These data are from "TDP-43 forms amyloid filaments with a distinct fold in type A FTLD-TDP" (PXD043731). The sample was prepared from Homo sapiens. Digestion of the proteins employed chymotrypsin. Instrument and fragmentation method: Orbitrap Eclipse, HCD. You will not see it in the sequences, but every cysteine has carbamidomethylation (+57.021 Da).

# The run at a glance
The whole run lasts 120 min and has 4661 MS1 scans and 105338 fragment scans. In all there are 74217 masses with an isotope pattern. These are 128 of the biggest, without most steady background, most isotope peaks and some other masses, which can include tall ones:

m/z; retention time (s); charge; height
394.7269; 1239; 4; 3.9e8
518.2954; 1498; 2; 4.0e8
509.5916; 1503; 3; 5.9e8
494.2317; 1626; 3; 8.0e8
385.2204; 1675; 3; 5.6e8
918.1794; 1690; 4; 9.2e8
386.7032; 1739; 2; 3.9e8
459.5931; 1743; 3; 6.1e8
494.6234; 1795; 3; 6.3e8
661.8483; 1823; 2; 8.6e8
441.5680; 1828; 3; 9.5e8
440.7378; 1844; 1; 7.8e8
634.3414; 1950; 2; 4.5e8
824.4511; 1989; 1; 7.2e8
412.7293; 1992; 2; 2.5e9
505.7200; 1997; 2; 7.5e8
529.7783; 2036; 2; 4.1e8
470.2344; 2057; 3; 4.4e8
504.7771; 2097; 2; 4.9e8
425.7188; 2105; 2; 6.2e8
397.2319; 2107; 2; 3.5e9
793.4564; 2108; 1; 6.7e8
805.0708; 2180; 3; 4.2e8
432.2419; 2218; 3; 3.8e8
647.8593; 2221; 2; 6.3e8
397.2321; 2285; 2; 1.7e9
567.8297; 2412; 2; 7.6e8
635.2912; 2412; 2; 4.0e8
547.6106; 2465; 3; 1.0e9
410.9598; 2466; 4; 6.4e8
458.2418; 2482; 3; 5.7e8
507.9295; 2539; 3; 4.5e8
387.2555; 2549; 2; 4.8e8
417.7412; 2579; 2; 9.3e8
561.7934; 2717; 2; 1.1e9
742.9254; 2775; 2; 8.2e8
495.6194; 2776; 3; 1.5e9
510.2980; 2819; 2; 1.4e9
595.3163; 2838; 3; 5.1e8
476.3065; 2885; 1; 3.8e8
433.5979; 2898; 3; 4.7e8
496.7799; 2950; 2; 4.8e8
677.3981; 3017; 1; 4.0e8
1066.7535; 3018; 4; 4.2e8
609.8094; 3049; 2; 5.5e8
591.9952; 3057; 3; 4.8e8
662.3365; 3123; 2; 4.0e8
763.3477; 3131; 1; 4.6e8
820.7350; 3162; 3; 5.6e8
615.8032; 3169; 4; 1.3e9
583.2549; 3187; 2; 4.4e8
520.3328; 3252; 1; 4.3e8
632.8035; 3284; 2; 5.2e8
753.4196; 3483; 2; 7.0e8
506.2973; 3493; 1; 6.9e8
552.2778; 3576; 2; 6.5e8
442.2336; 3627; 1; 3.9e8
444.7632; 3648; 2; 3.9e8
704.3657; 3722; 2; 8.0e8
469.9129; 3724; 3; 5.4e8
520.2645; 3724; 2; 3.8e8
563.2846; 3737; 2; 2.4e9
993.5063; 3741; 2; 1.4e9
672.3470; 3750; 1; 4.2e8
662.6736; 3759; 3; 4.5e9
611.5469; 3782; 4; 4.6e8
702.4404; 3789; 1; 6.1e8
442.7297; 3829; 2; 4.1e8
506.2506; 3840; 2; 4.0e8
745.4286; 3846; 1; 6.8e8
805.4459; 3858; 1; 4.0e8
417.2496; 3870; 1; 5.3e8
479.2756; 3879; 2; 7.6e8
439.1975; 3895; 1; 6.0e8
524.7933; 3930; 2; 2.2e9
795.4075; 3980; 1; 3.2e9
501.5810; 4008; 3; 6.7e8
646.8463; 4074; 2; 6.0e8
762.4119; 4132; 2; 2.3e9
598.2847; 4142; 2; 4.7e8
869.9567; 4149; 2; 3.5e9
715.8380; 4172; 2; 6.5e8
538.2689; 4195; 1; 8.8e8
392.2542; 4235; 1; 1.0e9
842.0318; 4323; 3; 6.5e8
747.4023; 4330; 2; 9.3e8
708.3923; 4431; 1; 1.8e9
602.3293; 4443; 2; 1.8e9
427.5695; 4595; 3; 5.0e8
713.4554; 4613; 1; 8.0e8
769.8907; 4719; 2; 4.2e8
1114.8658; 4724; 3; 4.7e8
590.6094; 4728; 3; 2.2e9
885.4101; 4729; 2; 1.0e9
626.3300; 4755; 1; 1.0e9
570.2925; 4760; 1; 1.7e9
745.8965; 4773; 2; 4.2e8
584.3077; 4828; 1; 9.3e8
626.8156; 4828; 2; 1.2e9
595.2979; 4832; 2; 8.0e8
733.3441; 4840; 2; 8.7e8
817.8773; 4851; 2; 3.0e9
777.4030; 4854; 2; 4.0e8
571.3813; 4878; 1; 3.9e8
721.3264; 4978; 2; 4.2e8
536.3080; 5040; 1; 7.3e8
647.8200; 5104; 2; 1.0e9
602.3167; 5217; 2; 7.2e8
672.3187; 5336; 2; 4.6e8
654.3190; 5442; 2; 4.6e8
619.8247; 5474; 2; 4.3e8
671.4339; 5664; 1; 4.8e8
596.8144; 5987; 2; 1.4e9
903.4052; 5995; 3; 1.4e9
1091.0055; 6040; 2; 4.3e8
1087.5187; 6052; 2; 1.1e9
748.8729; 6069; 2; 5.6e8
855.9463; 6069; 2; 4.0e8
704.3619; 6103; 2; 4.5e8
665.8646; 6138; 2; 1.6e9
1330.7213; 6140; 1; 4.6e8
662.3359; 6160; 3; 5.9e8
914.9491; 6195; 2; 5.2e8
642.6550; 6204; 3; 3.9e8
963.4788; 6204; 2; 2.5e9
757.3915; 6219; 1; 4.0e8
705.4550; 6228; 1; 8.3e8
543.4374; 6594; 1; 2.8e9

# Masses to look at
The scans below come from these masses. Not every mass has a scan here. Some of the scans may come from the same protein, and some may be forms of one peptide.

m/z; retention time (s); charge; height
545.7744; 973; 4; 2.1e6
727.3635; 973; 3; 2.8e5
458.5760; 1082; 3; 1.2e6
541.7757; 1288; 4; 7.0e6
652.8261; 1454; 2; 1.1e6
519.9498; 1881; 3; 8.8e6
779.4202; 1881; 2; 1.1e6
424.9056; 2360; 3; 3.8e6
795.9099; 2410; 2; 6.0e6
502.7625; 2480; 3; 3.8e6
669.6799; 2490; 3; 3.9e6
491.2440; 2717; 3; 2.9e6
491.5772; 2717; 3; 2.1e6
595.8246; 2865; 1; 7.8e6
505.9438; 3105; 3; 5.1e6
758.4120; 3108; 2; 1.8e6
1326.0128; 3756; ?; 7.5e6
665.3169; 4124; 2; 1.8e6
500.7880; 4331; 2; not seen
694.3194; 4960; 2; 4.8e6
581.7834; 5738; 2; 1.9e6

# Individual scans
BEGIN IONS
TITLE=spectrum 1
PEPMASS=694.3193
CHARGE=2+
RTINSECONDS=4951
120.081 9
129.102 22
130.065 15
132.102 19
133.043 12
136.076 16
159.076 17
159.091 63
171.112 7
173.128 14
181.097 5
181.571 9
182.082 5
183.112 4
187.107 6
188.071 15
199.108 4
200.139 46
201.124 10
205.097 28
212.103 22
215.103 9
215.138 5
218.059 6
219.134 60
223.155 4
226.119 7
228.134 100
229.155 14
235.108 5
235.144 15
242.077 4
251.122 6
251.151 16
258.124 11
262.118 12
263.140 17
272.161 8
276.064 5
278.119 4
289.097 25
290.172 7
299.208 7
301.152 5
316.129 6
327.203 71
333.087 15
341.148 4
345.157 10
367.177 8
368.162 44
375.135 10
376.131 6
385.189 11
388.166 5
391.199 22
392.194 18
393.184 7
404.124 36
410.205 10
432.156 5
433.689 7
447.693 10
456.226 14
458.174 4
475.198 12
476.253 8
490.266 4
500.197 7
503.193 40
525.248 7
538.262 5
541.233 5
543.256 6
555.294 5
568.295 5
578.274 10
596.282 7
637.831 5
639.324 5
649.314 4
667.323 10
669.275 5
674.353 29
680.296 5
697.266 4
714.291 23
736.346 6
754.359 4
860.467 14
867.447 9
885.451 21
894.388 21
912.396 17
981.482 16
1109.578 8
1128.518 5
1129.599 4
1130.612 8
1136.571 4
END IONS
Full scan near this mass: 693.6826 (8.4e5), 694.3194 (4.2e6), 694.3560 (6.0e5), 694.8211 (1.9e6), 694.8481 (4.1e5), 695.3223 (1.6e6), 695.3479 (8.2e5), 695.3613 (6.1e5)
Interpreted peaks:
y1 +L: 132.10
y2 +S: 219.13
y3 +A: 290.17
y4 +W: 476.25
y6 +PT: 674.35
y8 +PN: 885.45
b2 +VD: 215.10
b3 +C: 375.14
b4 +G: 432.16
b5 +A: 503.19
b7 +PN: 714.29
b9 +PT: 912.40
y2-H2O: 201.12
y3-H2O: 272.16
y8-H2O: 867.45
b7-NH3: 697.27
b9-H2O: 894.39
a2: 187.11
a5: 475.20
internal-GAP: 226.12
internal-CGA: 289.10
internal-DCG: 333.09
internal-WAS: 345.16
internal-PTW-H2O: 367.18
internal-PTW: 385.19
internal-DCGA: 404.12
internal-PNPT: 410.21
internal-PTWA: 456.23
internal-PTWAS: 543.26
internal-PNPTW: 596.28
internal-PNPTWA: 667.32
immonium C(cam): 133.04
immonium W: 159.09
Proposed sequence: VDCGAPNPTWASL
Probability correct: 99%
Other candidates: nothing close
Protein: Arf-GAP with GTPase, ANK repeat and PH domain-containing protein 2 (AGAP2, Q99490)

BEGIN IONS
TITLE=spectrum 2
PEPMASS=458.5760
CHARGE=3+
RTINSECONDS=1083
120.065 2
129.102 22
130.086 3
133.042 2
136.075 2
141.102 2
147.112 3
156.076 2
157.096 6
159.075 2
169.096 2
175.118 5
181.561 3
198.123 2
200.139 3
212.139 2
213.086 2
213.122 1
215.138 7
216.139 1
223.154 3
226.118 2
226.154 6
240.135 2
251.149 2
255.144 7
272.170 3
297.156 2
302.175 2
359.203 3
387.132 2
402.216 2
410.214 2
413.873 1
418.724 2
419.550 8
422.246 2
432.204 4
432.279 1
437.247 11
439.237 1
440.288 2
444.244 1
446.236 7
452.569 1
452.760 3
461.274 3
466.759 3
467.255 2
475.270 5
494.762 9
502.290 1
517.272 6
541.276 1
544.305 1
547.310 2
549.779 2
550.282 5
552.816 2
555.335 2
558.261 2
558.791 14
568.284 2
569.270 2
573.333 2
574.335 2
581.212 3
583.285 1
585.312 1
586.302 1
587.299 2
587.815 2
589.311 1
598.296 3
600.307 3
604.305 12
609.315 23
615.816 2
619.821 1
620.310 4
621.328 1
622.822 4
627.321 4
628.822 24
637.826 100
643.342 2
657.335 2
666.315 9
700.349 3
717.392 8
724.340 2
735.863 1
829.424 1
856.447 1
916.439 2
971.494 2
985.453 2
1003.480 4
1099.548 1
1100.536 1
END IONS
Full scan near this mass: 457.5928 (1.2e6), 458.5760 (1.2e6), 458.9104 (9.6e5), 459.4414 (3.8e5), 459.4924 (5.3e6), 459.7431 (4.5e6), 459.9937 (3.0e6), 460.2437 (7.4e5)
Interpreted peaks:
y1 +R: 175.12
y2 +P: 272.17
y3 +S: 359.20
y4 +S: 446.24
y5 +A: 517.27
y6 +S: 604.31
y7 +I: 717.39
y8²⁺ +R: 437.25
y9²⁺ +D: 494.76
y10²⁺ +Q: 558.79
y11²⁺ +T: 609.32
y12²⁺ +G: 637.83
b2 +VG: 157.10
b6: 657.34
b12²⁺: 600.31
y2-NH3: 255.14
y6-H2O: 586.30
y9-NH3: 971.49
y10-NH3: 1099.55
y10-H2O²⁺: 549.78
y10-NH3²⁺: 550.28
y12-H2O²⁺: 628.82
b3-H2O: 240.14
a2: 129.10
prec-H2O³⁺: 452.57
internal-GT: 159.08
Proposed sequence: VGTQDRISASSPR
Probability correct: 99%
Other candidates: nothing close
Protein: Arf-GAP with GTPase, ANK repeat and PH domain-containing protein 2 (AGAP2, Q99490)

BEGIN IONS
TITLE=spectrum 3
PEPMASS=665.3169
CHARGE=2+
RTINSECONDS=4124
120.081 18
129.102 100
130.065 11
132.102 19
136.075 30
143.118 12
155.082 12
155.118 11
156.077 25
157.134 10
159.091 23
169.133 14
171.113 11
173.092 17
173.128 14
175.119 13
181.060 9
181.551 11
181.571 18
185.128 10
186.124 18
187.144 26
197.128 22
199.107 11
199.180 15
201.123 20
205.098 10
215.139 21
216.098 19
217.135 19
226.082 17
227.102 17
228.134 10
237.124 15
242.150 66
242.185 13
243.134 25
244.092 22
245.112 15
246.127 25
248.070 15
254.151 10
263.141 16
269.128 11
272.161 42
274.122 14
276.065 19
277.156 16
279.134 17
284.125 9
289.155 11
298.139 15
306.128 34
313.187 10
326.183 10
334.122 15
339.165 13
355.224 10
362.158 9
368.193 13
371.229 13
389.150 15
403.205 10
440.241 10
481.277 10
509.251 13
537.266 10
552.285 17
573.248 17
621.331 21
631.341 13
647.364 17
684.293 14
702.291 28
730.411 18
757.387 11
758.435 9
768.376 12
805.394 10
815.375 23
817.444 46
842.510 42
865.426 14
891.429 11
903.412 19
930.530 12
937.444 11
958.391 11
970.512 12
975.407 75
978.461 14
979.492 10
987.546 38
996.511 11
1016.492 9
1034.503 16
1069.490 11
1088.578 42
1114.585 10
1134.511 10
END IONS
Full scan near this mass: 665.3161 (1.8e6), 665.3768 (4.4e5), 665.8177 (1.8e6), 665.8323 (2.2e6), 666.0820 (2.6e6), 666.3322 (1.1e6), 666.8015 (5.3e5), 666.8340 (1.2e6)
Interpreted peaks:
y1 +H: 156.08
y3 +GI: 326.18
y5 +CS: 573.25
y6 +E: 702.29
y7 +I: 815.38
y8 +C: 975.41
b3 +GAL: 242.15
b7: 757.39
Proposed sequence: GALICIECSGIH
Probability correct: 90%
Other candidates: nothing close
Protein: Arf-GAP with GTPase, ANK repeat and PH domain-containing protein 2 (AGAP2, Q99490)

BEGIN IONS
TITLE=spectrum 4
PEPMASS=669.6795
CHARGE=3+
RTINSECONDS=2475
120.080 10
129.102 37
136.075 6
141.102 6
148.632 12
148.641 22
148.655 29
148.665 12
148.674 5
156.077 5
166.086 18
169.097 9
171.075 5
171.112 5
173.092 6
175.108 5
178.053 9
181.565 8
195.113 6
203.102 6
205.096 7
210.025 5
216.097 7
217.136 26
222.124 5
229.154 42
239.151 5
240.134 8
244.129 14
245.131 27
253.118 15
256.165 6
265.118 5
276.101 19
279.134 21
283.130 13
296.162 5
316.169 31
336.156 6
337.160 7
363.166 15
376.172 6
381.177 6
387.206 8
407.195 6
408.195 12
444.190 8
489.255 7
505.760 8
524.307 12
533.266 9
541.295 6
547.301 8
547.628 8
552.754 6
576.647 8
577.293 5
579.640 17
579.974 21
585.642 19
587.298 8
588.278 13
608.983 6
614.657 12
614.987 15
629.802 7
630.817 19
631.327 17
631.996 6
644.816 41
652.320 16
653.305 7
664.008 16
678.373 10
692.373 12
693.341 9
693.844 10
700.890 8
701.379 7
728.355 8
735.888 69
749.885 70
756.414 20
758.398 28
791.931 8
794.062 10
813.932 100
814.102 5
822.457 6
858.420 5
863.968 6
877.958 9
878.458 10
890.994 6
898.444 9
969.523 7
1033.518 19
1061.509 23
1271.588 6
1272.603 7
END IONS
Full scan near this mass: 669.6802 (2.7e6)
Interpreted peaks:
y1 +F: 166.09
y2 +S: 253.12
y3 +Q: 381.18
b11²⁺: 552.75
b12²⁺ +A: 588.28
b13²⁺ +I: 644.82
b14²⁺ +P: 693.34
b15²⁺ +I: 749.89
b16²⁺ +K: 813.93
b17²⁺ +Q: 877.96
y3-H2O: 363.17
b13-NH3: 1271.59
prec-NH3³⁺: 664.01
immonium F: 120.08
b14²⁺ iso1: 693.84
b17²⁺ iso1: 878.46
Proposed sequence: DSRGETTGSGRAIPIKQSF
Probability correct: 90%
Other candidates: nothing close
Protein: Arf-GAP with GTPase, ANK repeat and PH domain-containing protein 2 (AGAP2, Q99490)

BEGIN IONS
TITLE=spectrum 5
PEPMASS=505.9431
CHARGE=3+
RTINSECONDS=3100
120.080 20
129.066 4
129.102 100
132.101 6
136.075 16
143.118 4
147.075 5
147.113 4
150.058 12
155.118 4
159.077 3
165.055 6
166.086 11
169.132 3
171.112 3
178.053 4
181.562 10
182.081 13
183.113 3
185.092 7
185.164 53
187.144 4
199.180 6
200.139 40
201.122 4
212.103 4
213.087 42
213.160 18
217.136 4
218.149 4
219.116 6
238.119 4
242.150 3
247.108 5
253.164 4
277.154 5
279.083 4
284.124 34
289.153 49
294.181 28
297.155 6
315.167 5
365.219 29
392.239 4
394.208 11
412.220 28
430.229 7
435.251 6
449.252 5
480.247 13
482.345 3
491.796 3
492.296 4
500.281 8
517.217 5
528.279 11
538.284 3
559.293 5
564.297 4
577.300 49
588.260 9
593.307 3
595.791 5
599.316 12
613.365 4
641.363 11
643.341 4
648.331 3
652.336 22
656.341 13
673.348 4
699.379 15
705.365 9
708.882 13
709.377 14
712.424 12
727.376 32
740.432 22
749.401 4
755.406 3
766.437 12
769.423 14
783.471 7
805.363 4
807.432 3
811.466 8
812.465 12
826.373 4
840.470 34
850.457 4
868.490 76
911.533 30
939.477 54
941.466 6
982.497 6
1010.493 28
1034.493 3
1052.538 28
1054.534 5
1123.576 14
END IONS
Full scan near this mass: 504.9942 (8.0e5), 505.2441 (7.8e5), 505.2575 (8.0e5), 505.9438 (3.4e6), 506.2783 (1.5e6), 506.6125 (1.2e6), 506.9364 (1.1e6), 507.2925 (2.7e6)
Interpreted peaks:
y1 +F: 166.09
y2 +K: 294.18
y3 +A: 365.22
y3²⁺: 183.11
y4 +D: 480.25
y5 +P: 577.30
y5²⁺: 289.15
y6 +A: 648.33
y7 +G: 705.37
y11²⁺: 595.79
y12²⁺ +I: 652.34
y13²⁺ +L: 708.88
b2 +VL: 213.16
b4 +IR: 482.35
b6 +EE: 740.43
b7 +A: 811.47
b8 +G: 868.49
y2-NH3: 277.15
y5-H2O: 559.29
a2: 185.16
a7: 783.47
internal-APD: 284.12
internal-AGAP: 297.16
internal-DAK: 315.17
internal-PDAK: 412.22
internal-IREE: 528.28
immonium F: 120.08
Proposed sequence: VLIREEAGAPDAKF
Probability correct: 99%
Other candidates: nothing close
Protein: Arf-GAP with GTPase, ANK repeat and PH domain-containing protein 2 (AGAP2, Q99490)

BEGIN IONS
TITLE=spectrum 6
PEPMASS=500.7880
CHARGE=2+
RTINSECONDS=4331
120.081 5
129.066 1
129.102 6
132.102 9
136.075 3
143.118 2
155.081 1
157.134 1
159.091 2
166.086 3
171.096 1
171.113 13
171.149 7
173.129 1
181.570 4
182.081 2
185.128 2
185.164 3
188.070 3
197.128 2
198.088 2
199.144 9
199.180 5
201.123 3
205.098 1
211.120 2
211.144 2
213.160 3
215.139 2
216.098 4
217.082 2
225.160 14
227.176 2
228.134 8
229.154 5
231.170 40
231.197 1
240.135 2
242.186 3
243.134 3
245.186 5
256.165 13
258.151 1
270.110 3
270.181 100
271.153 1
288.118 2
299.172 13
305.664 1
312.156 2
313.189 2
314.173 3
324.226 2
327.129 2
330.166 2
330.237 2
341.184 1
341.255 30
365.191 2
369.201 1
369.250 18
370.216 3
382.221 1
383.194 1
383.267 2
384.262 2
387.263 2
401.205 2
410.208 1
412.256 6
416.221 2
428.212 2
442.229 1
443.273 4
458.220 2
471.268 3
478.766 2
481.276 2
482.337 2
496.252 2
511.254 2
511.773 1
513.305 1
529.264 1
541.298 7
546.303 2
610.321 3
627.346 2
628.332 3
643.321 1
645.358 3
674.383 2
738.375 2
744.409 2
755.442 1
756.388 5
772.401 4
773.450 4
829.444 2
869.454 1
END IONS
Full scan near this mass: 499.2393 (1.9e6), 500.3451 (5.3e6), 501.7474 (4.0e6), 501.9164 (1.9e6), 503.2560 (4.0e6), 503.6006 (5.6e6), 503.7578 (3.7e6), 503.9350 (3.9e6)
Interpreted peaks:
y1 +L: 132.10
y2 +I: 245.19
y7: 773.45
b2 +VQ: 228.13
b3 +A: 299.17
b4 +I: 412.26
b5 +E: 541.30
b6 +S: 628.33
b7 +Q: 756.39
y2-H2O: 227.18
b6-H2O: 610.32
b7-H2O: 738.38
a4: 384.26
a5: 513.31
Proposed sequence: VQAIESQIL
Probability correct: 90%
Other candidates: nothing close
Protein: Arf-GAP with GTPase, ANK repeat and PH domain-containing protein 2 (AGAP2, Q99490) (or a close relative)

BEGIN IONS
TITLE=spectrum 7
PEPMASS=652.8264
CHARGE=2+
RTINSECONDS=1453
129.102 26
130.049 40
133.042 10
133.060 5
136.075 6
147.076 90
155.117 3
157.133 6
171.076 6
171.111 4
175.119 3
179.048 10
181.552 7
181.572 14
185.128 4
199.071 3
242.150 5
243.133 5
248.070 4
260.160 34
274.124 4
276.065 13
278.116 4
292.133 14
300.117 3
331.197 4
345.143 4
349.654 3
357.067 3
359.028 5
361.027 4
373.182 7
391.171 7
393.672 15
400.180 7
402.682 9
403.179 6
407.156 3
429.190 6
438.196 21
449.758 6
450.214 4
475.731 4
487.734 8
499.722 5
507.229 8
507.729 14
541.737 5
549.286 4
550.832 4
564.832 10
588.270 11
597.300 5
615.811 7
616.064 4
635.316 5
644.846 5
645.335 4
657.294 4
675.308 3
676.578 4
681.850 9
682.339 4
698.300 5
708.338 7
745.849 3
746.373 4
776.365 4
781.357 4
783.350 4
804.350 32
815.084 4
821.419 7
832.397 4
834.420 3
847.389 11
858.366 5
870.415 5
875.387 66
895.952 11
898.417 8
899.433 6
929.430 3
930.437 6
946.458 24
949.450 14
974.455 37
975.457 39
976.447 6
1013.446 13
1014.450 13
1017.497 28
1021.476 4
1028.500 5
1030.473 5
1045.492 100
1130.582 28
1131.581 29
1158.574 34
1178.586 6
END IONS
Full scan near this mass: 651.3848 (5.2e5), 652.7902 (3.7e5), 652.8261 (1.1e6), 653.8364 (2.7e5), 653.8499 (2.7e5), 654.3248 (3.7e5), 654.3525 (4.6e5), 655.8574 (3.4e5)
Interpreted peaks:
y1 +Q: 147.08
y2 +I: 260.16
y3 +A: 331.20
b3 +RTD: 373.18
b5 +SQ: 588.27
b6 +S: 675.31
b7 +E: 804.35
b7²⁺: 402.68
b8 +A: 875.39
b8²⁺: 438.20
b9 +V: 974.46
b9²⁺: 487.73
b10 +A: 1045.49
b11 +I: 1158.57
y1-NH3: 130.05
y2-H2O: 242.15
y2-NH3: 243.13
y10-NH3: 1030.47
b6-H2O: 657.29
b7-H2O²⁺: 393.67
b8-NH3: 858.37
b8-H2O²⁺: 429.19
a8: 847.39
a9: 946.46
a10: 1017.50
a11: 1130.58
internal-AI-CO: 157.13
internal-AV: 171.11
internal-AI: 185.13
internal-QSE: 345.14
b9 iso1: 975.46
a11 iso1: 1131.58
Proposed sequence: RTDSQSEAVAIQ
Probability correct: 99%
Other candidates: nothing close
Protein: Arf-GAP with GTPase, ANK repeat and PH domain-containing protein 2 (AGAP2, Q99490)

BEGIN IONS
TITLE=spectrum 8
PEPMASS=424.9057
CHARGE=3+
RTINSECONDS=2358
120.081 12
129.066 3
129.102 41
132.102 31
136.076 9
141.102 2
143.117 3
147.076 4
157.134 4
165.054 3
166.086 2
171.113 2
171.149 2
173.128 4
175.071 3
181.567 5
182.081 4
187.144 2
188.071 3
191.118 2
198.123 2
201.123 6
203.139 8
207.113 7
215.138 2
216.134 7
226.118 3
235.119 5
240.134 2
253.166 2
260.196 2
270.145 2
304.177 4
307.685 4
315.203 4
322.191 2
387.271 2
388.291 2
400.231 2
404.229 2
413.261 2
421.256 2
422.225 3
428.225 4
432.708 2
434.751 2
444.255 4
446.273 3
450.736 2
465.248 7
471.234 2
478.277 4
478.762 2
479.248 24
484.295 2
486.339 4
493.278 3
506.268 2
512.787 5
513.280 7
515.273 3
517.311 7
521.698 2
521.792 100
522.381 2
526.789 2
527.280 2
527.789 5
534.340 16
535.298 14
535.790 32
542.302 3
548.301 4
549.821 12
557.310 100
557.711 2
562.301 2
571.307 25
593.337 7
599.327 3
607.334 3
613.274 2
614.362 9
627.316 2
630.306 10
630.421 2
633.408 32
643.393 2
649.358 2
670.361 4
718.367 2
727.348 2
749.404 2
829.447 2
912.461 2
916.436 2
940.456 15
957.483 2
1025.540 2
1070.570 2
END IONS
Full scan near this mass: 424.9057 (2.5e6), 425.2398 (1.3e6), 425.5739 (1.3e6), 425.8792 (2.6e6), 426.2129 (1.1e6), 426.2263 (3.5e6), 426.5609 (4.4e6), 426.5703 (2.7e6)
Interpreted peaks:
y1 +L: 132.10
y2 +A: 203.14
y7: 643.39
y9 +GE: 829.45
y10²⁺ +R: 493.28
y11²⁺ +L: 549.82
y12²⁺ +S: 593.34
b2 +SS: 175.07
b4 +LR: 444.26
b8²⁺: 422.23
b9²⁺ +G: 450.74
b10 +G: 957.48
b10²⁺: 479.25
b11 +L: 1070.57
b11²⁺: 535.79
b12²⁺ +A: 571.31
b3-H2O: 270.15
b10-NH3: 940.46
b11-H2O²⁺: 526.79
b11-NH3²⁺: 527.28
b12-H2O²⁺: 562.30
a2: 147.08
Proposed sequence: SSLRGEGRGGLAL
Probability correct: 99%
Other candidates: nothing close
Protein: Arf-GAP with GTPase, ANK repeat and PH domain-containing protein 2 (AGAP2, Q99490)

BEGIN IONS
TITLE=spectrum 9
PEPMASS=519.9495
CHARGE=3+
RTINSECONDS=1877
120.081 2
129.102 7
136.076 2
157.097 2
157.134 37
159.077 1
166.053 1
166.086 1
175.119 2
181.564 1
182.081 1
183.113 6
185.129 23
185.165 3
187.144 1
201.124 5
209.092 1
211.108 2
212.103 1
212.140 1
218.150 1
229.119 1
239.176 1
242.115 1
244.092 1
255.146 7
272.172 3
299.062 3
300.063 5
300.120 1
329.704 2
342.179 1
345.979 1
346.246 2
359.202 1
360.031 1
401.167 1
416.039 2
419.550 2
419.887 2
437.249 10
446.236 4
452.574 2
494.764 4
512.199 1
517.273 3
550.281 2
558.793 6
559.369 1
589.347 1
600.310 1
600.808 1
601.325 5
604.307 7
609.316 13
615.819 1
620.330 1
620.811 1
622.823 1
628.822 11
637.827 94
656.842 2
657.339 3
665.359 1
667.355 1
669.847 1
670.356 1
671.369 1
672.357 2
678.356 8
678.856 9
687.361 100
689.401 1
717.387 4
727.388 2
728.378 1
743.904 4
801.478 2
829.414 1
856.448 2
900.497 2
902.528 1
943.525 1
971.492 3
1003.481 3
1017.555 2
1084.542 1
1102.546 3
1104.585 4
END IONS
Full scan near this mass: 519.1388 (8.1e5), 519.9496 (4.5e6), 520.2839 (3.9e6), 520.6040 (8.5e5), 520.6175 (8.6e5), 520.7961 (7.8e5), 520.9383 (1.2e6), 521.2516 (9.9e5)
Relative to scan 2, the neutral mass is about 184.12 Da heavier. Recurring here: scan 2's y5, y6, y7, y8²⁺, y9²⁺, y10²⁺, y11²⁺ and y12²⁺.
Interpreted peaks:
y1 +R: 175.12
y2 +P: 272.17
y3 +S: 359.20
y4 +S: 446.24
y5 +A: 517.27
y6 +S: 604.31
y7 +I: 717.39
y8²⁺ +R: 437.25
y9²⁺ +D: 494.76
y10²⁺ +Q: 558.79
y11²⁺ +T: 609.32
y12²⁺ +G: 637.83
y13²⁺ +V: 687.36
y14²⁺ +L: 743.90
b2 +AL: 185.13
y2-NH3: 255.15
y3-NH3: 342.18
y9-NH3: 971.49
y10-NH3²⁺: 550.28
y11-H2O²⁺: 600.31
y11-NH3²⁺: 600.81
y12-H2O²⁺: 628.82
y13-H2O²⁺: 678.36
a2: 157.13
internal-VG-CO: 129.10
internal-VG: 157.10
internal-GT: 159.08
internal-IS-H2O: 183.11
internal-IS: 201.12
internal-QD: 244.09
y13-H2O²⁺ iso1: 678.86
Proposed sequence: ALVGTQDRISASSPR
Probability correct: 99%
Other candidates: nothing close
Protein: Arf-GAP with GTPase, ANK repeat and PH domain-containing protein 2 (AGAP2, Q99490)

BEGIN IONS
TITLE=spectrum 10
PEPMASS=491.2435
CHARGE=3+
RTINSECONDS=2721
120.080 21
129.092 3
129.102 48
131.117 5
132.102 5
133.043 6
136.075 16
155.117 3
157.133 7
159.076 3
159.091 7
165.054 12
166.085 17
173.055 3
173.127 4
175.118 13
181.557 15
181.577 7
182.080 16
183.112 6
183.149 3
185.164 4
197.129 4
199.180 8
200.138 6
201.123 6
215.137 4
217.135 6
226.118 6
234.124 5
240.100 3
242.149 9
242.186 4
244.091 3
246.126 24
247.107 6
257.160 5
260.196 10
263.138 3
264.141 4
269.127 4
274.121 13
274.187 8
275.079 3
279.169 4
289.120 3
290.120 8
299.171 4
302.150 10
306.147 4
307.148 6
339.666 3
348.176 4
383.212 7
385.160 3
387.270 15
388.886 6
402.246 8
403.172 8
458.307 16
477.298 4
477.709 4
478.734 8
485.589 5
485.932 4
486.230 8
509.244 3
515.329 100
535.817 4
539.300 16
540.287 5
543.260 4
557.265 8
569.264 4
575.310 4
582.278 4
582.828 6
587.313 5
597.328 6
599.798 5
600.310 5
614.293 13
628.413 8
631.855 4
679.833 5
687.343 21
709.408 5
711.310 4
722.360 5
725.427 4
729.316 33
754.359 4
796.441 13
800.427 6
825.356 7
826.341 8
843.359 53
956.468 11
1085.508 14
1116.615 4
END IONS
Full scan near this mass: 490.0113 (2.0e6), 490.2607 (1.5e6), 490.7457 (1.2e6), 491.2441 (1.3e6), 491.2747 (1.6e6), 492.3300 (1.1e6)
Interpreted peaks:
y1 +L: 132.10
y3 +RN: 402.25
y4 +H: 539.30
y6 +GI: 709.41
y7 +S: 796.44
y8 +C: 956.47
y8²⁺: 478.73
y9 +E: 1085.51
y9²⁺: 543.26
y10²⁺ +I: 599.80
b2 +IC: 274.12
a2: 246.13
immonium C(cam): 133.04
Proposed sequence: ICIECSGIHRNL
Probability correct: 90%
Other candidates: nothing close
Protein: Arf-GAP with GTPase, ANK repeat and PH domain-containing protein 2 (AGAP2, Q99490)

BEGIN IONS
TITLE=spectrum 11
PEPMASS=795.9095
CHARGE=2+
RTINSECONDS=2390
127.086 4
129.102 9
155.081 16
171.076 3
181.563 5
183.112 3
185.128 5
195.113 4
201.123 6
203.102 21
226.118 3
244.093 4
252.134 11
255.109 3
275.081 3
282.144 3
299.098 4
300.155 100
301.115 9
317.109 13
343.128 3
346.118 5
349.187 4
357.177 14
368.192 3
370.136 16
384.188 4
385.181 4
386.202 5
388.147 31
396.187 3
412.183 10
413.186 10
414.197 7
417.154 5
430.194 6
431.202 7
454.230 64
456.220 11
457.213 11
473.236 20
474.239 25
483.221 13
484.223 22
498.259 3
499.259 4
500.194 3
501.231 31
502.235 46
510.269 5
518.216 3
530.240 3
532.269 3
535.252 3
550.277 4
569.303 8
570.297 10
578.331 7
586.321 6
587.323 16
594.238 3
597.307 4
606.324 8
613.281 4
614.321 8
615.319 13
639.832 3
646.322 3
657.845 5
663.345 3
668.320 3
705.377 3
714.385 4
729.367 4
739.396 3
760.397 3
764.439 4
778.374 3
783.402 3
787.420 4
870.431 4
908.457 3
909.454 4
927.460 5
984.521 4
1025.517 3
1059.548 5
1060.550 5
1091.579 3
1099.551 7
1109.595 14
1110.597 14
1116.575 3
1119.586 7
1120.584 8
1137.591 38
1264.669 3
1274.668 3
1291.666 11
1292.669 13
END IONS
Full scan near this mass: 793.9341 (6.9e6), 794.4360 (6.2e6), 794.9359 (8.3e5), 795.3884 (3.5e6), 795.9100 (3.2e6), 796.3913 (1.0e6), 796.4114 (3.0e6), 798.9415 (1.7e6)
Interpreted peaks:
y2 +PS: 203.10
y3 +P: 300.16
y4 +G: 357.18
y5 +P: 454.23
y12: 1059.55
y13 +G: 1116.58
b6: 532.27
b9 +PPG: 783.40
b10 +S: 870.43
b11 +G: 927.46
b13 +PL: 1137.59
b13²⁺: 569.30
b15 +PG: 1291.67
y3-H2O: 282.14
b11-H2O: 909.45
b13-H2O: 1119.59
a13: 1109.60
internal-GPP: 252.13
internal-PGPP: 349.19
internal-PPGSG: 396.19
y12 iso1: 1060.55
a13 iso1: 1110.60
b13-H2O iso1: 1120.58
b15 iso1: 1292.67
Proposed sequence: TKSTGGPPGSGPLPGPPS
Probability correct: 99%
Other candidates: nothing close
Protein: Arf-GAP with GTPase, ANK repeat and PH domain-containing protein 2 (AGAP2, Q99490)

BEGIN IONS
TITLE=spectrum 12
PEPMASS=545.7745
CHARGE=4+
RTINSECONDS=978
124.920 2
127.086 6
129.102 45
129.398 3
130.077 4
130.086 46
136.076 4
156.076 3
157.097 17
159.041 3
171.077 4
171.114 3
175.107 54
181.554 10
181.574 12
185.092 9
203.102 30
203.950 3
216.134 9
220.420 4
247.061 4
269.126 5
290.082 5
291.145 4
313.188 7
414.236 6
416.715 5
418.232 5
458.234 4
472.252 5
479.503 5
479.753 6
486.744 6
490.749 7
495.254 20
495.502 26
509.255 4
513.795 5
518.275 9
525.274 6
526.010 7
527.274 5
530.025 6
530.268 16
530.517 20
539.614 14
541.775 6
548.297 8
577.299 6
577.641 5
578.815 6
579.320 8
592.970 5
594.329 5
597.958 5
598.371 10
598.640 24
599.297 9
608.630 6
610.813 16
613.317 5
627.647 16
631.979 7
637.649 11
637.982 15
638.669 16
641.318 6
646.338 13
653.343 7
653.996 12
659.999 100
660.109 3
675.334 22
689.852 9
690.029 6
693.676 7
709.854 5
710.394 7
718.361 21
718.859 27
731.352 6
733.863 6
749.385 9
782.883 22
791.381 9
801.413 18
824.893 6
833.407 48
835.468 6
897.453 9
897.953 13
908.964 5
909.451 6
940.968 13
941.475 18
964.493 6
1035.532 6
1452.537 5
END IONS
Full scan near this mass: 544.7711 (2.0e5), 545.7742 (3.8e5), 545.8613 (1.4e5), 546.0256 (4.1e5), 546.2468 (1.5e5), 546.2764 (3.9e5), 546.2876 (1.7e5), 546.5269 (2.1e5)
Interpreted peaks:
y6: 835.47
y6²⁺: 418.23
y7 +E: 964.49
y8 +A: 1035.53
y8²⁺: 518.28
y10²⁺ +GQ: 610.81
y11²⁺ +A: 646.34
y12²⁺ +S: 689.85
y13²⁺ +G: 718.36
y14²⁺ +E: 782.88
y15²⁺ +T: 833.41
y16²⁺ +K: 897.45
y16³⁺: 598.64
y17²⁺ +S: 940.97
y17³⁺: 627.65
y18³⁺ +P: 660.00
y18⁴⁺: 495.25
y19³⁺ +T: 693.68
b2 +TT: 203.10
b11²⁺: 509.26
y10-CH4SO²⁺: 578.82
y13-NH3²⁺: 709.85
y15-NH3²⁺: 824.89
y17-CH4SO²⁺: 908.96
b2-H2O: 185.09
b6-NH3: 599.30
a2: 175.11
internal-PSK: 313.19
internal-TPSK: 414.24
y18⁴⁺ iso1: 495.50
y10-CH4SO²⁺ iso1: 579.32
y13²⁺ iso1: 718.86
y16²⁺ iso1: 897.95
y17²⁺ iso1: 941.48
Proposed sequence: TTPSKTEGSAGQAEAKRKM(+15.99)W
Probability correct: 99%
Other candidates: nothing close
Protein: Arf-GAP with GTPase, ANK repeat and PH domain-containing protein 2 (AGAP2, Q99490)

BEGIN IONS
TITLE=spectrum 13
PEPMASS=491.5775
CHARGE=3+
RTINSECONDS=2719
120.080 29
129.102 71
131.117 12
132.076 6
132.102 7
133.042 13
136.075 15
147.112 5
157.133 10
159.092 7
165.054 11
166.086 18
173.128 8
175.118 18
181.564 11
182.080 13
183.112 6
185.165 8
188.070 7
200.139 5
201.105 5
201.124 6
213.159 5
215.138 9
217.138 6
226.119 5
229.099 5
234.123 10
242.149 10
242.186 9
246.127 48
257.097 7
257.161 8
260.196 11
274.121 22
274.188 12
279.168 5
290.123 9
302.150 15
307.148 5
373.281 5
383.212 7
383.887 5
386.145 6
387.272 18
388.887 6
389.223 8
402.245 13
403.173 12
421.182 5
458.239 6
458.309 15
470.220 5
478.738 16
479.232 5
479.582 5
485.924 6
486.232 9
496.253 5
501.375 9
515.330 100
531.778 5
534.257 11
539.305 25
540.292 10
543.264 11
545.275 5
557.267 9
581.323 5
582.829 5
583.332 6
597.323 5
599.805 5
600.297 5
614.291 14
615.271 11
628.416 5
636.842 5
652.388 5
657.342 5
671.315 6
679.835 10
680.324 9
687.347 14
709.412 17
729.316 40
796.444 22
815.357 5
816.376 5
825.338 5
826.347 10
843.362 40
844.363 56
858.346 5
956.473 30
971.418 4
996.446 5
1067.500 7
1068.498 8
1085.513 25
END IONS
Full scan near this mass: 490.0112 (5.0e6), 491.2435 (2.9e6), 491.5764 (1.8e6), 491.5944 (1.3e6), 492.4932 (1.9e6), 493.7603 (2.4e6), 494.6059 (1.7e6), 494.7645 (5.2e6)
Interpreted peaks:
y1 +L: 132.10
y3 +RN: 402.25
y4 +H: 539.31
y5 +I: 652.39
y6 +G: 709.41
y7 +S: 796.44
y8 +C: 956.47
y8²⁺: 478.74
y9 +E: 1085.51
y9²⁺: 543.26
y10²⁺ +I: 599.81
b2 +IC: 274.12
y8-NH3²⁺: 470.22
y9-H2O: 1067.50
y9-NH3: 1068.50
y9-H2O²⁺: 534.26
a2: 246.13
immonium C(cam): 133.04
Proposed sequence: ICIECSGIHRNL picked at isotope +1
Probability correct: 99%
Other candidates: nothing close
Protein: Arf-GAP with GTPase, ANK repeat and PH domain-containing protein 2 (AGAP2, Q99490)

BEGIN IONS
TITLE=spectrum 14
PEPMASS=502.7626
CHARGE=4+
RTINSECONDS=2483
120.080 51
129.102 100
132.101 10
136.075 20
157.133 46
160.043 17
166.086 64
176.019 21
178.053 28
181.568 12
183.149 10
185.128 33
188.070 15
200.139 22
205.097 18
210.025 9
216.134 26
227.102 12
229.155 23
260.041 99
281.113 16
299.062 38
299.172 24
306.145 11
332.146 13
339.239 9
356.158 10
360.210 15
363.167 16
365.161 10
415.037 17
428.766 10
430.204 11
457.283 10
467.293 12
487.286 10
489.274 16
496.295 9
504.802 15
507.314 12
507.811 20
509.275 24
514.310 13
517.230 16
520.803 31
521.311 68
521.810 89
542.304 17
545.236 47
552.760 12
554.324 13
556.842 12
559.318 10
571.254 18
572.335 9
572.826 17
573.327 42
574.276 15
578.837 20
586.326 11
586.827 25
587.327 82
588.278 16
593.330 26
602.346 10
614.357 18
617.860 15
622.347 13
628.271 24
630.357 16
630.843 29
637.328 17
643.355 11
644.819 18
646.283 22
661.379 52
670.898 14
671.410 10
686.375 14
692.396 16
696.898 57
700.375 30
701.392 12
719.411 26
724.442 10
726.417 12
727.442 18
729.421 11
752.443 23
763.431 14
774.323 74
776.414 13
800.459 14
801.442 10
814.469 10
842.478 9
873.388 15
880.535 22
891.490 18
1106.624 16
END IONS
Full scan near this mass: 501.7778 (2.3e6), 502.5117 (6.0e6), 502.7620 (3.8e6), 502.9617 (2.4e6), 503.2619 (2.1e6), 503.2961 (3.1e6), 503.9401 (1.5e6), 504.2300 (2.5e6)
Interpreted peaks:
y1 +F: 166.09
y4 +KQS: 509.28
y6 +PI: 719.41
y6²⁺: 360.21
y11²⁺: 602.35
b5: 545.24
b6 +T: 646.28
b11²⁺: 552.76
b12²⁺ +A: 588.28
b13²⁺ +I: 644.82
y3-H2O: 363.17
y6-H2O: 701.39
y9-H2O²⁺: 521.31
y9-NH3²⁺: 521.81
b6-H2O: 628.27
b7-H2O²⁺: 365.16
internal-ETT: 332.15
internal-PIK: 339.24
internal-SRGE: 430.20
internal-IKQS: 457.28
immonium F: 120.08
Proposed sequence: DSRGETTGSGRAIPIKQSF picked at isotope +1
Probability correct: 99%
Other candidates: nothing close
Protein: Arf-GAP with GTPase, ANK repeat and PH domain-containing protein 2 (AGAP2, Q99490)

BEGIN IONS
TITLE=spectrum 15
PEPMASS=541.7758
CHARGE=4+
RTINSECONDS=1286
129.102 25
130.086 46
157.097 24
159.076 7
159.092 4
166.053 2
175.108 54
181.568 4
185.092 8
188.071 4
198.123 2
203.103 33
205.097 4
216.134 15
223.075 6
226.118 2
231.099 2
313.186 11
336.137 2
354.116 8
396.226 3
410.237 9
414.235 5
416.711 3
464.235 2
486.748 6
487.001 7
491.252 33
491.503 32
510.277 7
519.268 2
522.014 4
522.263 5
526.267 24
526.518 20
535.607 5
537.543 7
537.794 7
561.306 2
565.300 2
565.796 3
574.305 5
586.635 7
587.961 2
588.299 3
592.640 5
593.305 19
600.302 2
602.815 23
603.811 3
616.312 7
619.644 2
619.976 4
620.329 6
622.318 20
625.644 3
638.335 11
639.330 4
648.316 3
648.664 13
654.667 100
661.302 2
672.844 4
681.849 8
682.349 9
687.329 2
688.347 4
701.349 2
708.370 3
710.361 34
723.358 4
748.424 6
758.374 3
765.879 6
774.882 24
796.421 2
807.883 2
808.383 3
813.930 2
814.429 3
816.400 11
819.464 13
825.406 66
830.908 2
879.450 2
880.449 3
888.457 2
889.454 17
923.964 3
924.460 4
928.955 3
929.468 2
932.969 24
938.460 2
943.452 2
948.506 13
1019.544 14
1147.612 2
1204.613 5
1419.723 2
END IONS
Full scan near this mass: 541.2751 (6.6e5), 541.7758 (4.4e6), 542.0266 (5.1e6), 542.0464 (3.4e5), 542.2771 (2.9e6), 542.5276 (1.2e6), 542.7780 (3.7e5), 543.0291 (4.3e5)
Against scan 12, this peptide measures about 15.99 Da lighter. The peaks in common include scan 12's b2. Moved by the same mass, divided by the ion's charge: that scan's y6 to 819.46, y6²⁺ to 410.24, y7 to 948.51, y8 to 1019.54, y8²⁺ to 510.28.
Interpreted peaks:
y1 +W: 205.10
y2 +M: 336.14
y3 +K: 464.24
y4 +R: 620.33
y5 +K: 748.42
y6 +A: 819.46
y6²⁺: 410.24
y7 +E: 948.51
y8 +A: 1019.54
y8²⁺: 510.28
y9 +Q: 1147.61
y9²⁺: 574.31
y10 +G: 1204.61
y10²⁺: 602.82
y11²⁺ +A: 638.34
y12²⁺ +S: 681.85
y13 +G: 1419.72
y13²⁺: 710.36
y14²⁺ +E: 774.88
y15²⁺ +T: 825.41
y16²⁺ +K: 889.45
y16³⁺: 593.31
y17²⁺ +S: 932.97
y17³⁺: 622.32
y18³⁺ +P: 654.67
y18⁴⁺: 491.25
y19³⁺ +T: 688.35
b2 +TT: 203.10
y9-H2O²⁺: 565.30
y9-NH3²⁺: 565.80
y12-H2O²⁺: 672.84
y13-H2O²⁺: 701.35
y14-H2O²⁺: 765.88
y15-H2O²⁺: 816.40
y16-H2O²⁺: 880.45
y17-H2O²⁺: 923.96
y17-NH3²⁺: 924.46
b2-H2O: 185.09
a2: 175.11
internal-SA: 159.08
internal-SK-H2O: 198.12
internal-SK: 216.13
internal-TE: 231.10
internal-PSK: 313.19
internal-TPSK: 414.24
internal-PSKTEG: 600.30
immonium W: 159.09
y18⁴⁺ iso1: 491.50
y12²⁺ iso1: 682.35
Proposed sequence: TTPSKTEGSAGQAEAKRKMW
Probability correct: 99%
Other candidates: nothing close
Protein: Arf-GAP with GTPase, ANK repeat and PH domain-containing protein 2 (AGAP2, Q99490)

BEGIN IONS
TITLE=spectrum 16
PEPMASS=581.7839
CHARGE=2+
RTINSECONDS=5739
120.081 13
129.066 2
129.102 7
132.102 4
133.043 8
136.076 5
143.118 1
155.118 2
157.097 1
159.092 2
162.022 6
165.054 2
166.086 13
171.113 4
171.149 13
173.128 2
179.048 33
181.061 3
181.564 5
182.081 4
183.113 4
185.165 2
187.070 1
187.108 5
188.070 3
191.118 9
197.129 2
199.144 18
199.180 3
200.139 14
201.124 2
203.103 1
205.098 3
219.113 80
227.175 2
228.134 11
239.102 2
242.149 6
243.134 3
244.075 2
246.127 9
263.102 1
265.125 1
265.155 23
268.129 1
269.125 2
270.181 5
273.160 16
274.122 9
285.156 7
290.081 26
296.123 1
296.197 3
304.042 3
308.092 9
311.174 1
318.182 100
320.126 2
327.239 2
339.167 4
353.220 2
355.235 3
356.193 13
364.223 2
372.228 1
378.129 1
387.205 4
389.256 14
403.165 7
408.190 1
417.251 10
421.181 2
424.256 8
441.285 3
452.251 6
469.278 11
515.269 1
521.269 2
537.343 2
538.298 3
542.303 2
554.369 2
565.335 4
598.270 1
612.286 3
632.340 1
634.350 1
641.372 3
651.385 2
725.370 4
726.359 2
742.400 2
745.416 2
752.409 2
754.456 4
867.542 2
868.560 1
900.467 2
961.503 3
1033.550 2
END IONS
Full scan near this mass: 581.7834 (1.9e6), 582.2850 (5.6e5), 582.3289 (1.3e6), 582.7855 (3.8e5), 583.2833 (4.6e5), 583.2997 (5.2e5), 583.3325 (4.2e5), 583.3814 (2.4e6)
Interpreted peaks:
y1 +C: 179.05
y2 +E: 308.09
y3 +I: 421.18
b2 +NL: 228.13
b3 +G: 285.16
b4 +A: 356.19
b5 +L: 469.28
b7 +IC: 742.40
y2-H2O: 290.08
y3-H2O: 403.17
b3-NH3: 268.13
b4-NH3: 339.17
b5-NH3: 452.25
b6-NH3: 565.34
b7-NH3: 725.37
a2: 200.14
a5: 441.29
internal-LGA: 242.15
internal-LGAL: 355.24
internal-LIC: 387.21
immonium C(cam): 133.04
Proposed sequence: NLGALICIEC
Probability correct: 99%
Other candidates: nothing close
Protein: Arf-GAP with GTPase, ANK repeat and PH domain-containing protein 2 (AGAP2, Q99490)

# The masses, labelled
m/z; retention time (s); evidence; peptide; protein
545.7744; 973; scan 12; TTPSKTEGSAGQAEAKRKM(+15.99)W; AGAP2
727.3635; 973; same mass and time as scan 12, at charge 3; TTPSKTEGSAGQAEAKRKM(+15.99)W; AGAP2
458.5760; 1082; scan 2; VGTQDRISASSPR; AGAP2
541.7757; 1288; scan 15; TTPSKTEGSAGQAEAKRKMW; AGAP2
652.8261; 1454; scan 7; RTDSQSEAVAIQ; AGAP2
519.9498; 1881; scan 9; ALVGTQDRISASSPR; AGAP2
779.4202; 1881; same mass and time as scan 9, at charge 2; ALVGTQDRISASSPR; AGAP2
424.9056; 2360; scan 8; SSLRGEGRGGLAL; AGAP2
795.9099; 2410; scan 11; TKSTGGPPGSGPLPGPPS; AGAP2
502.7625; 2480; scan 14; DSRGETTGSGRAIPIKQSF picked at isotope +1; AGAP2
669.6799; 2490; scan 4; DSRGETTGSGRAIPIKQSF; AGAP2
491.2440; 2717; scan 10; ICIECSGIHRNL; AGAP2
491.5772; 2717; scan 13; ICIECSGIHRNL picked at isotope +1; AGAP2
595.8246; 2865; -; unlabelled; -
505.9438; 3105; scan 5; VLIREEAGAPDAKF; AGAP2
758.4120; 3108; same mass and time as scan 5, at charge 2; VLIREEAGAPDAKF; AGAP2
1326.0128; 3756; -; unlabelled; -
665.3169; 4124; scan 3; GALICIECSGIH; AGAP2
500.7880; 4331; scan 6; VQAIESQIL; AGAP2 (or a close relative)
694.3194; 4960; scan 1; VDCGAPNPTWASL; AGAP2
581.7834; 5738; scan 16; NLGALICIEC; AGAP2

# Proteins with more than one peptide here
- Scans 1, 2, 3, 4, 5, 6, 7, 8, 9, 10, 11, 12, 13, 14, 15 and 16: 13 peptides of Arf-GAP with GTPase, ANK repeat and PH domain-containing protein 2 (AGAP2, Q99490). These scans cover residues 353-370, 455-468, 498-525, 664-682, 839-858, 902-910, 924-935 and 947-976 of its 1192 residues. 1 of the peptides could also come from a close relative.